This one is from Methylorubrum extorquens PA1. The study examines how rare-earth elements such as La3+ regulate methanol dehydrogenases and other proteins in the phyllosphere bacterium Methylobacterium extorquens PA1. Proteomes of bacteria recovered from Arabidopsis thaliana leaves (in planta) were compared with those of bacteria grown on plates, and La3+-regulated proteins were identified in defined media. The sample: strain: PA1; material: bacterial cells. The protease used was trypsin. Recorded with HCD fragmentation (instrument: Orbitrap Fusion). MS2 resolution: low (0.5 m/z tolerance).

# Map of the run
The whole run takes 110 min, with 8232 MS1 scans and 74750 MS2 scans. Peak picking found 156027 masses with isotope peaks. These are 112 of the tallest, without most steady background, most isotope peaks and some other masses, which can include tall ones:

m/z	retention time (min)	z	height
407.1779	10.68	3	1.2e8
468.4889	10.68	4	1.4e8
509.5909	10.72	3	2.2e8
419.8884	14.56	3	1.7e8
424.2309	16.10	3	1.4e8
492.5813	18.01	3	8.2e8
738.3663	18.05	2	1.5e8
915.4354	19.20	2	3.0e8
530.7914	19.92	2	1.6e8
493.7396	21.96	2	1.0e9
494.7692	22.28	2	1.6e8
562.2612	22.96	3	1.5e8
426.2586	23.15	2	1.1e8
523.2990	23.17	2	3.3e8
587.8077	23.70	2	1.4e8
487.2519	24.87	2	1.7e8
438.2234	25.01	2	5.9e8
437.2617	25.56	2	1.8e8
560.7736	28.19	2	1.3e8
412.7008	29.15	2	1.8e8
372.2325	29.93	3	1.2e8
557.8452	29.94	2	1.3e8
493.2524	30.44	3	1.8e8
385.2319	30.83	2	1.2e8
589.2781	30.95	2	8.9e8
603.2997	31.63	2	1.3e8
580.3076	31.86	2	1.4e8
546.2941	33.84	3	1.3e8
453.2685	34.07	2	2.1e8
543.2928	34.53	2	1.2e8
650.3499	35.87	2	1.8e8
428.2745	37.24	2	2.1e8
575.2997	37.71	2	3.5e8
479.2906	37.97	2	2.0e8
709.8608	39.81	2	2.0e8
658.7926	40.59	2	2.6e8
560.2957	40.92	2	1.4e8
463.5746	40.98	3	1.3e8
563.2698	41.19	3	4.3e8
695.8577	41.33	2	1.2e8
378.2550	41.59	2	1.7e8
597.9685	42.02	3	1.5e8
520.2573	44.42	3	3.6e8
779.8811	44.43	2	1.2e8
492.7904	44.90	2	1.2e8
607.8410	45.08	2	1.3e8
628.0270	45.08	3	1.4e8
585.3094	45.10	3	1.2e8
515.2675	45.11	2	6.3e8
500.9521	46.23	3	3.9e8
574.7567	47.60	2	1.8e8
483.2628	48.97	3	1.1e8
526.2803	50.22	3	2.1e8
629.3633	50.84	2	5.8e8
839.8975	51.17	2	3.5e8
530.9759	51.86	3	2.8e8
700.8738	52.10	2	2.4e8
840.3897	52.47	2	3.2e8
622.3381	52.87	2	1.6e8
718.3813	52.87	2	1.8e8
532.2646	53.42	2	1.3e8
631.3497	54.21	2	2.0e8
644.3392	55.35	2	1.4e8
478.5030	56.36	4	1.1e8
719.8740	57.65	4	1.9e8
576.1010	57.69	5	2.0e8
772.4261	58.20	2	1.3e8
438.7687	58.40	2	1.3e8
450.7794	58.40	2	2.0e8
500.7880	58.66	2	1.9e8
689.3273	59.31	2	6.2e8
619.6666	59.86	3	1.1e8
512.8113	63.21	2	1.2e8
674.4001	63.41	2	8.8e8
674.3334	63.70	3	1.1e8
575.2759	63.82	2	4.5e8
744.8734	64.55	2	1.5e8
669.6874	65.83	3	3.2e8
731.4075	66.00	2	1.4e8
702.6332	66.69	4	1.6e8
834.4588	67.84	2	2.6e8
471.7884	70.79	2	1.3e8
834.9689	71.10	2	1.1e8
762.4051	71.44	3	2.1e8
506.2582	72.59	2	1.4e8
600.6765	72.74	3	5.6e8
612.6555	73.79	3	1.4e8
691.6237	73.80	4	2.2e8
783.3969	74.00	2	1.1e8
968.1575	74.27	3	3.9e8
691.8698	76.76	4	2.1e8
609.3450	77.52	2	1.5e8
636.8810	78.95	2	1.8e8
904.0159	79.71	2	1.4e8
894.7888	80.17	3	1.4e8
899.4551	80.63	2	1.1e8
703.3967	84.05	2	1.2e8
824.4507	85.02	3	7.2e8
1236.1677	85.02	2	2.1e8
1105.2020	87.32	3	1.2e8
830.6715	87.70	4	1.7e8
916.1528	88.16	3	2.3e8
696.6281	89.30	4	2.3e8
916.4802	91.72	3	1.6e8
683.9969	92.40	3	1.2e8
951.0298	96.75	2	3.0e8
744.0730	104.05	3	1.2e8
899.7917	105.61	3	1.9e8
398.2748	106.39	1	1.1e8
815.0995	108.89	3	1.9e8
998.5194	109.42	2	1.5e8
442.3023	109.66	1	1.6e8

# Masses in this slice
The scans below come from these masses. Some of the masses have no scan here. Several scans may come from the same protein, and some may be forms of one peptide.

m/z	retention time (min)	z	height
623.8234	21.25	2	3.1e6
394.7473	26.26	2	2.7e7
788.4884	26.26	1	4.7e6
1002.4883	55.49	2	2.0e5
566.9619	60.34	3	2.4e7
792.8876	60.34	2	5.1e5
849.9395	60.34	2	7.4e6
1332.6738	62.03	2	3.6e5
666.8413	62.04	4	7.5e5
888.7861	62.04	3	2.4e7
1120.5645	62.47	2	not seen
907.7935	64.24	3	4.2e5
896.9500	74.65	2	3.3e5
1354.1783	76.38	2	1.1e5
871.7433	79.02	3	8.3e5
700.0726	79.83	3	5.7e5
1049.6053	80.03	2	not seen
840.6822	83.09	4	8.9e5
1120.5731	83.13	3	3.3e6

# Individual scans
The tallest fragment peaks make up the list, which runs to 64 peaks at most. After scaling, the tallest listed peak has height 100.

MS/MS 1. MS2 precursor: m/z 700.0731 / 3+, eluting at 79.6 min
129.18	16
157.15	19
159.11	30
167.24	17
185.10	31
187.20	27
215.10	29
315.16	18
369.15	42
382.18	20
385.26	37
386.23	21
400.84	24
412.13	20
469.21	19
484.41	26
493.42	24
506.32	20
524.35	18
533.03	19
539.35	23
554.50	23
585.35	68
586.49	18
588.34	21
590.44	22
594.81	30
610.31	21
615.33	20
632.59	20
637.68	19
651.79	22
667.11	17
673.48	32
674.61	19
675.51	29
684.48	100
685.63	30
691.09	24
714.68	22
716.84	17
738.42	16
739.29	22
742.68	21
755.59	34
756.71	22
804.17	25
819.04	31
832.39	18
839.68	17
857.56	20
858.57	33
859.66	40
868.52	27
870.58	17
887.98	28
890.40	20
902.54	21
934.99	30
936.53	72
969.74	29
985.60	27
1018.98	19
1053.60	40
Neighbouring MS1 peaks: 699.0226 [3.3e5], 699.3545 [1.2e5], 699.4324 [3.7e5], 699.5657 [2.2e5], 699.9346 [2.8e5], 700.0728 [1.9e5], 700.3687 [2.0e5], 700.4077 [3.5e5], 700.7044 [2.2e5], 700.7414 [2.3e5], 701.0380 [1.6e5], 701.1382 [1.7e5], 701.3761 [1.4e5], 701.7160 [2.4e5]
Sequences that fit:
1) GGLPPAPAGVTQPSLAVTVPLR	99%
From: TonB family protein (KEC54_09275, A0AAX3WMB3, Methylorubrum extorquens)
Fragment ions: 157.15 [y1-H2O], 385.26 [y3], 484.41 [y4], 493.42 [b6], 585.35 [y5], 586.49 [y5 13C], 590.44 [b7], 684.48 [y6], 685.63 [y6 13C], 691.09 [y13++], 755.59 [y7], 857.56 [b19++], 868.52 [y8], 887.98 [y18++], 936.53 [y19++]

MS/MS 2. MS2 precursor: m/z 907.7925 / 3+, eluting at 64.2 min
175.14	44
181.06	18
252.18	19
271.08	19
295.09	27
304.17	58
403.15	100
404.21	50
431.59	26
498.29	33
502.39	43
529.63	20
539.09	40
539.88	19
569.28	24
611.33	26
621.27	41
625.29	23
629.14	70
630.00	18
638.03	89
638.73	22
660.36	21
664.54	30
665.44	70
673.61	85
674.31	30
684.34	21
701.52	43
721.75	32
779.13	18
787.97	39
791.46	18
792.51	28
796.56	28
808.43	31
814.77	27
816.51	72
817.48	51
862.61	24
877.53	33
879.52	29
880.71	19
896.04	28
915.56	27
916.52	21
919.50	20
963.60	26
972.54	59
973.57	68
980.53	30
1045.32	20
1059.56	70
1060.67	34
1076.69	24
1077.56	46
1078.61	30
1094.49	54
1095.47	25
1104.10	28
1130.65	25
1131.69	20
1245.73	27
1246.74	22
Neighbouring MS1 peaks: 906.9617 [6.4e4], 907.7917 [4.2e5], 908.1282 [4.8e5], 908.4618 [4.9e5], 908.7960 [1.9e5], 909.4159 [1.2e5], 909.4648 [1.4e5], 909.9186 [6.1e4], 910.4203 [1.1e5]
Sequences that fit:
1) (+57.02)-QIAMHVAATNPTALDASGVDQAVVER	60%
From: Elongation factor Ts (tsf, A9W4G4, Methylorubrum extorquens), if the peptide is right
Fragment ions: 175.14 [y1], 271.08 [a2], 304.17 [y2], 403.15 [y3], 502.39 [y4], 684.34 [y6-NH3], 701.52 [y6], 791.46 [b7-NH3], 796.56 [b15++], 808.43 [b7], 814.77 [y16++], 816.51 [y7], 862.61 [y17-H2O++ or b8-NH3], 879.52 [b8], 880.71 [b8 13C], 915.56 [y8], 972.54 [y9], 980.53 [b9], 1059.56 [y10], 1060.67 [y10 13C], 1076.69 [b10-H2O], 1094.49 [b10], 1095.47 [b10 13C], 1130.65 [y11], 1131.69 [y11 13C], 1245.73 [y12], 1246.74 [y12 13C]

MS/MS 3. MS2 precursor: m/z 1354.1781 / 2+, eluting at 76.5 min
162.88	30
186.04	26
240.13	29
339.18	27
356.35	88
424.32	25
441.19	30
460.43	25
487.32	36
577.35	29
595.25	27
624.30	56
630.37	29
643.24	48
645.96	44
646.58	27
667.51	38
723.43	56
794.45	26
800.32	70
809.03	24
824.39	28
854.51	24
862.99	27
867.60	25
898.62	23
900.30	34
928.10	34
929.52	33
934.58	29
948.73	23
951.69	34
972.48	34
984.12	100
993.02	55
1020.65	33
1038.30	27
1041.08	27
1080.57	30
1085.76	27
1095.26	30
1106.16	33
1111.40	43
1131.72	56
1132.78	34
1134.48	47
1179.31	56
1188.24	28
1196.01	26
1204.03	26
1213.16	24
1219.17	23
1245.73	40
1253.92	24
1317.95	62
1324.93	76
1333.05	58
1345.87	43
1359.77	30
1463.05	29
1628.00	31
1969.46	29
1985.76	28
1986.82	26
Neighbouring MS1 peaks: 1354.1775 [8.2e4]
Sequences that fit:
1) (+43.01)-QIAMHVAATNPTALDASGVDQAVVER	40%
From: Elongation factor Ts (tsf, A9W4G4, Methylorubrum extorquens), if the peptide is right
Fragment ions: 339.18 [b3-NH3], 356.35 [b3], 487.32 [b4], 624.30 [b5], 723.43 [b6], 794.45 [b7], 898.62 [y8-NH3], 948.73 [b9-H2O or y19-H2O++], 972.48 [y9], 993.02 [y20++], 1080.57 [b10], 1111.40 [y22++], 1245.73 [y12], 1463.05 [b14], 1628.00 [y16]

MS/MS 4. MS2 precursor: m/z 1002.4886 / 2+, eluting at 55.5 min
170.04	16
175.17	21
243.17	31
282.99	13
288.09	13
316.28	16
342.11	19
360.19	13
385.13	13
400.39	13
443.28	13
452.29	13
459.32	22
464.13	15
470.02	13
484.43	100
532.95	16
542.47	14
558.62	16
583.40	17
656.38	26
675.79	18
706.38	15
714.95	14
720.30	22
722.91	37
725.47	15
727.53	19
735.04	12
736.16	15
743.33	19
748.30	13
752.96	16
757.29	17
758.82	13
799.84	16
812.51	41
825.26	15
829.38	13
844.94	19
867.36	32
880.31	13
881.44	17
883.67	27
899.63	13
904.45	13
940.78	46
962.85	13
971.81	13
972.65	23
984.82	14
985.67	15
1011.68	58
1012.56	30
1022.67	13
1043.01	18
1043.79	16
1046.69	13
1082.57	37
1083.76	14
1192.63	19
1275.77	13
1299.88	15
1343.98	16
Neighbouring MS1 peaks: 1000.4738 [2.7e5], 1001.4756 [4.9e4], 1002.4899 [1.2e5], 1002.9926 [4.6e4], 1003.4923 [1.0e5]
Sequences that fit:
1) MTGEESAESAAGAGTAVPLVR	90%
From: 4'-phosphopantetheinyl transferase superfamily protein (KEC54_08585, A0AAX3WNE9, Methylorubrum extorquens)
Fragment ions: 175.17 [y1], 484.43 [y4], 583.40 [y5], 706.38 [b7], 812.51 [y8], 883.67 [y9], 904.45 [b9-H2O], 940.78 [y10], 1011.68 [y11], 1012.56 [y11 13C], 1082.57 [y12], 1083.76 [y12 13C], 1192.63 [b13]

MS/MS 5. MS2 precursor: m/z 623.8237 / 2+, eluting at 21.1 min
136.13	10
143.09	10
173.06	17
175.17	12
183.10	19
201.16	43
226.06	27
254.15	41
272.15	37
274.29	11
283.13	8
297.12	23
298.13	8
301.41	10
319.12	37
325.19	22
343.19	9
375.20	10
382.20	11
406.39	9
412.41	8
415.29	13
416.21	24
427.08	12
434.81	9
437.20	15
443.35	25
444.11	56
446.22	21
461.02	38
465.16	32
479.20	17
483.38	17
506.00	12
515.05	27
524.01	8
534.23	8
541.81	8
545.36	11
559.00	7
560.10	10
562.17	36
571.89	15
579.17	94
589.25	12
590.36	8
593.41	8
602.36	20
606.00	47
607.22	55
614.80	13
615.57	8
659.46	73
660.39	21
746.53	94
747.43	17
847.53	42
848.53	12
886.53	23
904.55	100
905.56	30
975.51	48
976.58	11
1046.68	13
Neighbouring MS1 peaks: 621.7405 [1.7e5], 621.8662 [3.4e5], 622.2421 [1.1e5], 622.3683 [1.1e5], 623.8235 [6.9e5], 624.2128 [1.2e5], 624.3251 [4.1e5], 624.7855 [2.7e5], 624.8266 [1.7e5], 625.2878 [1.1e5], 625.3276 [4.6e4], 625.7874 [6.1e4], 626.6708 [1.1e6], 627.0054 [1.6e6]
Sequences that fit:
1) EAAAGTSGGVATVR	99%
From: TonB family protein (KEC54_09275, A0AAX3WMB3, Methylorubrum extorquens)
Fragment ions: 173.06 [a2], 175.17 [y1], 183.10 [b2-H2O], 201.16 [b2], 254.15 [b3-H2O], 272.15 [b3], 274.29 [y2], 325.19 [b4-H2O], 343.19 [b4], 375.20 [y3], 382.20 [b5-H2O], 446.22 [y4], 483.38 [b6-H2O], 524.01 [y12++], 545.36 [y5], 602.36 [y6], 614.80 [prec-H2O++], 659.46 [y7], 660.39 [y7 13C], 746.53 [y8], 747.43 [y8 13C], 847.53 [y9], 848.53 [y9 13C], 886.53 [y10-H2O], 904.55 [y10], 905.56 [y10 13C], 975.51 [y11], 976.58 [y11 13C], 1046.68 [y12]

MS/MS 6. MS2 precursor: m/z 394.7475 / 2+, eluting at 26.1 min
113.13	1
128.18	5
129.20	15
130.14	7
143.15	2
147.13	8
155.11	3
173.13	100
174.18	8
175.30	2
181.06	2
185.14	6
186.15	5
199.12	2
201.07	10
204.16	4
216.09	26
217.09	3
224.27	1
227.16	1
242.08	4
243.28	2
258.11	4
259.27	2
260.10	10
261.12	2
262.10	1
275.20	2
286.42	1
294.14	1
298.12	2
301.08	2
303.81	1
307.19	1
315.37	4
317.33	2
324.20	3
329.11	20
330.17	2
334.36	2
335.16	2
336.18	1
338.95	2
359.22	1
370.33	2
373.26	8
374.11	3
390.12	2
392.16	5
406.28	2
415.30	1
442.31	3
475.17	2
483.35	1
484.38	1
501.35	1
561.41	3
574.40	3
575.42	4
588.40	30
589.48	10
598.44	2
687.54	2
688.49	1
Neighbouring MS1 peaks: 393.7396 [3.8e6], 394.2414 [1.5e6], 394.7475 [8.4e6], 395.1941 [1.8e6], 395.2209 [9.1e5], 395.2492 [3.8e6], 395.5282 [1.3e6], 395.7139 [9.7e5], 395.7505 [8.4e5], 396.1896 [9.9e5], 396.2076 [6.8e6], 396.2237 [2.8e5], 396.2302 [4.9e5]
Sequences that fit:
1) TVSQILK	95%
From: Elongation factor Ts (tsf, A9W4G4, Methylorubrum extorquens)
Fragment ions: 129.20 [y1-H2O], 147.13 [y1], 173.13 [a2], 201.07 [b2], 260.10 [a3 or y2], 373.26 [y3], 588.40 [y5], 589.48 [y5 13C], 687.54 [y6]

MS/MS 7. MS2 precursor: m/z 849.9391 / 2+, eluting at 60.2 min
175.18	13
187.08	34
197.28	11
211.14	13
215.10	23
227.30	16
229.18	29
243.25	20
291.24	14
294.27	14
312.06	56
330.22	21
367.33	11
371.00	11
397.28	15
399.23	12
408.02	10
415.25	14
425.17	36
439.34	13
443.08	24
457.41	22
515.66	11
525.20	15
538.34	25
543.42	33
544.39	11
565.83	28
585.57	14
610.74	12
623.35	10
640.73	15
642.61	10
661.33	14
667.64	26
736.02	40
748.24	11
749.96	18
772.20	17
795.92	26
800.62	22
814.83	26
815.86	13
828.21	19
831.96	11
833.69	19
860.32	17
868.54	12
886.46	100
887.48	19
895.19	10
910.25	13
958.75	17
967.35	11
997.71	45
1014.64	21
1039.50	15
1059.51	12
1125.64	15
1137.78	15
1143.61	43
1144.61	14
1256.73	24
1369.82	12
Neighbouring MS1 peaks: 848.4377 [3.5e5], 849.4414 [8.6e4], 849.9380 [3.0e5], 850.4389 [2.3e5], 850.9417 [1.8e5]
Sequences that fit:
1) EVTLLEQPFVHDGSK	99%
From: Elongation factor Ts (tsf, A9W4G4, Methylorubrum extorquens)
Fragment ions: 211.14 [b2-H2O], 229.18 [b2], 291.24 [y3], 330.22 [b3], 415.25 [a4], 425.17 [b4-H2O], 538.34 [b5-H2O], 543.42 [y5], 544.39 [y5 13C], 736.02 [y13++], 886.46 [y8], 887.48 [y8 13C], 1014.64 [y9], 1143.61 [y10], 1144.61 [y10 13C], 1256.73 [y11], 1369.82 [y12]

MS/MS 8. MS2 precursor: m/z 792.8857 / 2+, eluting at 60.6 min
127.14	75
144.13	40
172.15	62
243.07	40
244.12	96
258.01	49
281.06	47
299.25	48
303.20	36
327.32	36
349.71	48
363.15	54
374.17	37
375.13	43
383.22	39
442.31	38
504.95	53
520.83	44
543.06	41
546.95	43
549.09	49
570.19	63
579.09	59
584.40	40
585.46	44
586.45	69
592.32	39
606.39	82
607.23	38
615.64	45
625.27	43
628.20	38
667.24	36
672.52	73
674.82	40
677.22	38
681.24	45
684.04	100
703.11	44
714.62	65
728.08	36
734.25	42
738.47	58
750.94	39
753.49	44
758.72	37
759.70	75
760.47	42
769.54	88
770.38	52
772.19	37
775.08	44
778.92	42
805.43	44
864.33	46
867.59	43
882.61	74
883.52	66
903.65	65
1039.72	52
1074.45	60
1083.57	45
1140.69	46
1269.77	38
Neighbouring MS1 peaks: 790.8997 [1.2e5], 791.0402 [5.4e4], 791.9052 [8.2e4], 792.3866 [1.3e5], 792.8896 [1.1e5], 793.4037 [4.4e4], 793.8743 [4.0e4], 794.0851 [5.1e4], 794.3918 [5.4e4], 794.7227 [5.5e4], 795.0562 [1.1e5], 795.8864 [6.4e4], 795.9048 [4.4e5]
Sequences that fit: unknown

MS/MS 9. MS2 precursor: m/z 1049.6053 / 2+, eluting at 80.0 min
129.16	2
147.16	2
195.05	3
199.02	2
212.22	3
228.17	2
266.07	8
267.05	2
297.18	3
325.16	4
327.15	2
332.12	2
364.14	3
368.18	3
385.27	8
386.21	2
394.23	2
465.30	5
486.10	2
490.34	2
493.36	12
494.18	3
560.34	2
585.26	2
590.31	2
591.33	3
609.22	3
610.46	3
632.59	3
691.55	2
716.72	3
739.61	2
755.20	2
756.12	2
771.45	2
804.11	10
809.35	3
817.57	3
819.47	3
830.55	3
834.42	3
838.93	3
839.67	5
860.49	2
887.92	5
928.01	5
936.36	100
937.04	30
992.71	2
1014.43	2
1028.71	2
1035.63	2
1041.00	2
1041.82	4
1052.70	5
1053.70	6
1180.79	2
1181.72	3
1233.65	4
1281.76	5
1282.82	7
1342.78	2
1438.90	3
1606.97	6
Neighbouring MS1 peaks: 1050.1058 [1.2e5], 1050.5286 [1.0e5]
Same neutral mass as scan 1, at another charge and at about the same time. The peaks in common include that scan's b6, b7, y3, y5 and y19++.
Sequences that fit:
1) GGLPPAPAGVTQPSLAVTVPLR	99%
From: TonB family protein (KEC54_09275, A0AAX3WMB3, Methylorubrum extorquens)
Fragment ions: 228.17 [b3], 297.18 [a4], 325.16 [b4], 368.18 [y3-NH3], 385.27 [y3], 386.21 [y3 13C], 394.23 [a5], 465.30 [a6], 493.36 [b6], 494.18 [b6 13C], 585.26 [y5], 590.31 [b7], 817.57 [b10], 936.36 [y19++], 992.71 [y20++], 1028.71 [b12-H2O], 1035.63 [y10-NH3], 1052.70 [y10], 1180.79 [y11], 1281.76 [y12]

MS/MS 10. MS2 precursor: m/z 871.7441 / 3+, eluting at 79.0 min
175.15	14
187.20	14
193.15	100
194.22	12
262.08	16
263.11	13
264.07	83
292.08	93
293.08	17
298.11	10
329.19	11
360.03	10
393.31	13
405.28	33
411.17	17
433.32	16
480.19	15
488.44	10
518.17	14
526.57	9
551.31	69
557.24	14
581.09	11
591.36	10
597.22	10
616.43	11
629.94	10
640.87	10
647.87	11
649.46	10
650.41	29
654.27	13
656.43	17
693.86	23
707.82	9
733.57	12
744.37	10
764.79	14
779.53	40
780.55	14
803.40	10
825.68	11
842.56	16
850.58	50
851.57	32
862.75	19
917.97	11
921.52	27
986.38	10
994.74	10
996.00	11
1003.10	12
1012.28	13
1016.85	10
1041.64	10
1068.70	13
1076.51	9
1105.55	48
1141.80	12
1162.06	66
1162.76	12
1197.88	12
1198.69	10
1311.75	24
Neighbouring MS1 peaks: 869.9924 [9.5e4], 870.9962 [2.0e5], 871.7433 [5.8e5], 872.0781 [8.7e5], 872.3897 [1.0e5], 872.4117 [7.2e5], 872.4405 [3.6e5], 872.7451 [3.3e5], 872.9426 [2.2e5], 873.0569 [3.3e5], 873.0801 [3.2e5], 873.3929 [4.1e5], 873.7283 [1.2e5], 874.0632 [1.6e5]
Sequences that fit:
1) (+57.02)-YALGEGIEKEEGPDFAAEVASMSR	70%
From: Elongation factor Ts (tsf, A9W4G4, Methylorubrum extorquens), if the peptide is right
Fragment ions: 175.15 [y1], 193.15 [a1], 262.08 [y2], 264.07 [a2], 292.08 [b2], 393.31 [y3], 405.28 [b3], 480.19 [y4], 551.31 [y5], 591.36 [b5], 640.87 [y12++], 650.41 [y6], 779.53 [y7], 780.55 [y7 13C], 850.58 [y8], 851.57 [y8 13C], 862.75 [y16++], 917.97 [b17++ or y17-H2O++], 921.52 [y9], 1012.28 [y19++], 1068.70 [y10], 1076.51 [y20++]

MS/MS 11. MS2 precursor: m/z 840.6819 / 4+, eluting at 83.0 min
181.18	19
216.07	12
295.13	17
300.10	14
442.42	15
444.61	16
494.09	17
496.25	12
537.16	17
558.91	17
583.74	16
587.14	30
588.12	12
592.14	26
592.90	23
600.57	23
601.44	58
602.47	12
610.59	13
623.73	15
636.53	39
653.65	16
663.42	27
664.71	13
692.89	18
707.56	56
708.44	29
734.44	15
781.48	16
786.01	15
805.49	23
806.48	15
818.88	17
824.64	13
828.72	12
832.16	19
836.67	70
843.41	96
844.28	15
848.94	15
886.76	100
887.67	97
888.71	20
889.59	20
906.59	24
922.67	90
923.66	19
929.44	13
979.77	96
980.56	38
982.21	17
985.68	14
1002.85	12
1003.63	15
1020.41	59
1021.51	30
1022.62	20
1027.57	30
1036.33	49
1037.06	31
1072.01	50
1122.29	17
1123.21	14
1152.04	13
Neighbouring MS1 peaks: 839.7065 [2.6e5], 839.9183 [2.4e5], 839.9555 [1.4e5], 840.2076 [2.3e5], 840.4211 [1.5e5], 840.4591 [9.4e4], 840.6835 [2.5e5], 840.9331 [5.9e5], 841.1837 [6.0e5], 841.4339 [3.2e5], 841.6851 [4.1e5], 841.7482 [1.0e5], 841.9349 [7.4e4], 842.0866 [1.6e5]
Sequences that fit:
1) (-17.03)-QIAMHVAATNPTALDASGVDQAVVERESNILR	99%
From: Elongation factor Ts (tsf, A9W4G4, Methylorubrum extorquens)
Fragment ions: 653.65 [y18+++], 663.42 [b6], 707.56 [y12++], 734.44 [b7], 786.01 [b16-H2O++], 805.49 [b8], 886.76 [y16++], 906.59 [b9], 979.77 [y18++], 1003.63 [b10-NH3], 1020.41 [b10], 1021.51 [b10 13C], 1036.33 [y19++], 1072.01 [y20++], 1122.29 [y21++]

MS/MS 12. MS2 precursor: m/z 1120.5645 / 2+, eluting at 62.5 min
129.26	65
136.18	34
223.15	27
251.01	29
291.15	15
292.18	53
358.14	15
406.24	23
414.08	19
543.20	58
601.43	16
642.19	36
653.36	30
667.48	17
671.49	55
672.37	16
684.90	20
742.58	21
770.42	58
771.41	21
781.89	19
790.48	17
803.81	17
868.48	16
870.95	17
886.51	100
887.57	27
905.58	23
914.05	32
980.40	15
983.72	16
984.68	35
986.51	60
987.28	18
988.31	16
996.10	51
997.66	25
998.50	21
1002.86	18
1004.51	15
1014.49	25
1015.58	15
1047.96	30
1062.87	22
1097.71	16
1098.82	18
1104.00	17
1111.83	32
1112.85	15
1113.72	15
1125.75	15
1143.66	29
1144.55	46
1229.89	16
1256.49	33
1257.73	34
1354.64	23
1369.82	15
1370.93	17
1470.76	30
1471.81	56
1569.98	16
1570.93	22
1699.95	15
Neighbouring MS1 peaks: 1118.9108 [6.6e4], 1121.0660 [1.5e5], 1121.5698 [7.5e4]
Against scan 7, the neutral mass is about 541.25 Da heavier. Shared peaks include that scan's y3, y5, y8, y9, y10, y11 and y12. Moved by the same mass: that scan's b2 to 770.42 (b6 here).
Sequences that fit:
1) SYYKEVTLLEQPFVHDGSK	99%
From: Elongation factor Ts (tsf, A9W4G4, Methylorubrum extorquens)
Fragment ions: 129.26 [y1-H2O], 136.18 [imm Y], 223.15 [a2], 251.01 [b2], 291.15 [y3], 406.24 [y4], 414.08 [b3], 543.20 [y5], 642.19 [y6], 653.36 [b5-H2O], 671.49 [b5], 672.37 [b5 13C], 770.42 [b6], 771.41 [b6 13C], 868.48 [y8-H2O], 886.51 [y8], 887.57 [y8 13C], 914.05 [y16++], 984.68 [b8], 1014.49 [y9], 1015.58 [y9 13C], 1097.71 [b9], 1111.83 [prec-H2O++], 1143.66 [y10], 1256.49 [y11], 1354.64 [b11], 1369.82 [y12], 1470.76 [y13], 1569.98 [y14]

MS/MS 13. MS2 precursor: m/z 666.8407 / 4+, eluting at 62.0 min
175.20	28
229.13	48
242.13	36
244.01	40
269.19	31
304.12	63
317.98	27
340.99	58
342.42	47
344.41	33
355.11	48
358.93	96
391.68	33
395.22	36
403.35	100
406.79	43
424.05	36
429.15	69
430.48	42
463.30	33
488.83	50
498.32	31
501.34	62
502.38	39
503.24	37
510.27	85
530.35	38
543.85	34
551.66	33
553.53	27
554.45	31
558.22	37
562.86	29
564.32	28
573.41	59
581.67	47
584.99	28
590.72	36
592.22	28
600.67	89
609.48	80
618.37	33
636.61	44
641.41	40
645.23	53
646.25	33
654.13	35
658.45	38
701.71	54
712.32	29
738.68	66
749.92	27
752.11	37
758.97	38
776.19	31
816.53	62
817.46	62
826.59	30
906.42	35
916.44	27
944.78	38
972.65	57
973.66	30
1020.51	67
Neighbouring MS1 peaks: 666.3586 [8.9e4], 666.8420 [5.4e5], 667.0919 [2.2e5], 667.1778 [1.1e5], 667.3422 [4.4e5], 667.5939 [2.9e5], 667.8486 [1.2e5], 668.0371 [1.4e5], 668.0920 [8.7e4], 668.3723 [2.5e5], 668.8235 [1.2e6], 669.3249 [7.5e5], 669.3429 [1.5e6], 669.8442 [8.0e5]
Sequences that fit:
1) QIAMHVAATNPTALDASGVDQAVVER	99%
From: Elongation factor Ts (tsf, A9W4G4, Methylorubrum extorquens)
Fragment ions: 175.20 [y1], 304.12 [y2], 340.99 [b6++], 403.35 [y3], 502.38 [y4], 564.32 [b5-NH3], 573.41 [y5], 618.37 [b12++], 654.13 [b13++], 816.53 [y7], 916.44 [b19-H2O++ or b19-NH3++], 972.65 [y9], 973.66 [y9 13C]

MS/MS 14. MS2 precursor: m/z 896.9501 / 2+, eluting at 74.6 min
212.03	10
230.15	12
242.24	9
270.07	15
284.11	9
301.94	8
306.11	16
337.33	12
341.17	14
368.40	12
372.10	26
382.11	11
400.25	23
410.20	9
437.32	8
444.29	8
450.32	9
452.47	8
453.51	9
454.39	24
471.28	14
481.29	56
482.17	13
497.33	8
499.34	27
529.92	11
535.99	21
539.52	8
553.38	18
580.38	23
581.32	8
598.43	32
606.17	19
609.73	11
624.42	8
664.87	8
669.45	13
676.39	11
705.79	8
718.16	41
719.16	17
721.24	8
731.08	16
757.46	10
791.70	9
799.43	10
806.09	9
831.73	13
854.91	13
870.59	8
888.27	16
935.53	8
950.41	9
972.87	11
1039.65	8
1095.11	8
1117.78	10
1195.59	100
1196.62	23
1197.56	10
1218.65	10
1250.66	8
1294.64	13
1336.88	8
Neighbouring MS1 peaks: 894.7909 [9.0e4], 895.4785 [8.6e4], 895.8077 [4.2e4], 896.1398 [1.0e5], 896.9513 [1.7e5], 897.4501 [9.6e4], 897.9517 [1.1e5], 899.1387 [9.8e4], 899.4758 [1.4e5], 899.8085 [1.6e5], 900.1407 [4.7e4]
Sequences that fit:
1) AGTGLVVPYTLDANDMR	99%
From: Chitooligosaccharide deacetylase (puuE, A0AAX3WMN1, Methylorubrum extorquens)
Fragment ions: 230.15 [b3], 306.11 [y2], 400.25 [b5], 471.28 [a6], 481.29 [b6-H2O], 482.17 [b6-H2O 13C], 499.34 [b6], 580.38 [b7-H2O], 598.43 [b7], 606.17 [y5], 721.24 [y6], 888.27 [prec-H2O++], 935.53 [y8], 1195.59 [y10], 1196.62 [y10 13C], 1294.64 [y11]

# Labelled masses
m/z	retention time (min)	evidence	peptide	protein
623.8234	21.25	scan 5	EAAAGTSGGVATVR	TonB family protein (A0AAX3WMB3)
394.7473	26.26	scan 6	TVSQILK	tsf
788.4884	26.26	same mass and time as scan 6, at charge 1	TVSQILK	tsf
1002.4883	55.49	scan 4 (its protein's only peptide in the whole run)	MTGEESAESAAGAGTAVPLVR	4'-phosphopantetheinyl transferase superfamily protein (A0AAX3WNE9) (rests on one peptide)
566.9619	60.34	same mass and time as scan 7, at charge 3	EVTLLEQPFVHDGSK	tsf
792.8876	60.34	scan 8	unassigned	-
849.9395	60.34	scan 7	EVTLLEQPFVHDGSK	tsf
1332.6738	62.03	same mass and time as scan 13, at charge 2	QIAMHVAATNPTALDASGVDQAVVER	tsf
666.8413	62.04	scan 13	QIAMHVAATNPTALDASGVDQAVVER	tsf
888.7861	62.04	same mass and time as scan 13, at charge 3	QIAMHVAATNPTALDASGVDQAVVER	tsf
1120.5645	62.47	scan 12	SYYKEVTLLEQPFVHDGSK	tsf
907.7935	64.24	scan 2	(+57.02)-QIAMHVAATNPTALDASGVDQAVVER (uncertain)	tsf, if the peptide is right
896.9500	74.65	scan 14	AGTGLVVPYTLDANDMR	puuE
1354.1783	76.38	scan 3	(+43.01)-QIAMHVAATNPTALDASGVDQAVVER (only a guess)	tsf, if the peptide is right
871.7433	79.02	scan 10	(+57.02)-YALGEGIEKEEGPDFAAEVASMSR (uncertain)	tsf, if the peptide is right
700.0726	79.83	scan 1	GGLPPAPAGVTQPSLAVTVPLR	TonB family protein (A0AAX3WMB3)
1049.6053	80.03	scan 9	GGLPPAPAGVTQPSLAVTVPLR	TonB family protein (A0AAX3WMB3)
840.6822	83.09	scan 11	(-17.03)-QIAMHVAATNPTALDASGVDQAVVERESNILR	tsf
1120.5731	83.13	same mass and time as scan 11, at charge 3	(-17.03)-QIAMHVAATNPTALDASGVDQAVVERESNILR	tsf

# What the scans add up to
- Scans 1, 5 and 9: 2 peptides of TonB family protein (KEC54_09275, A0AAX3WMB3, Methylorubrum extorquens). These scans cover residues 294-307 and 340-361 of its 366 residues.
- Scans 6, 7, 11, 12 and 13: 5 peptides of Elongation factor Ts (tsf, A9W4G4, Methylorubrum extorquens). These scans cover residues 188-219 and 240-265 of its 306 residues. Scans 2, 3 and 10 may belong here too.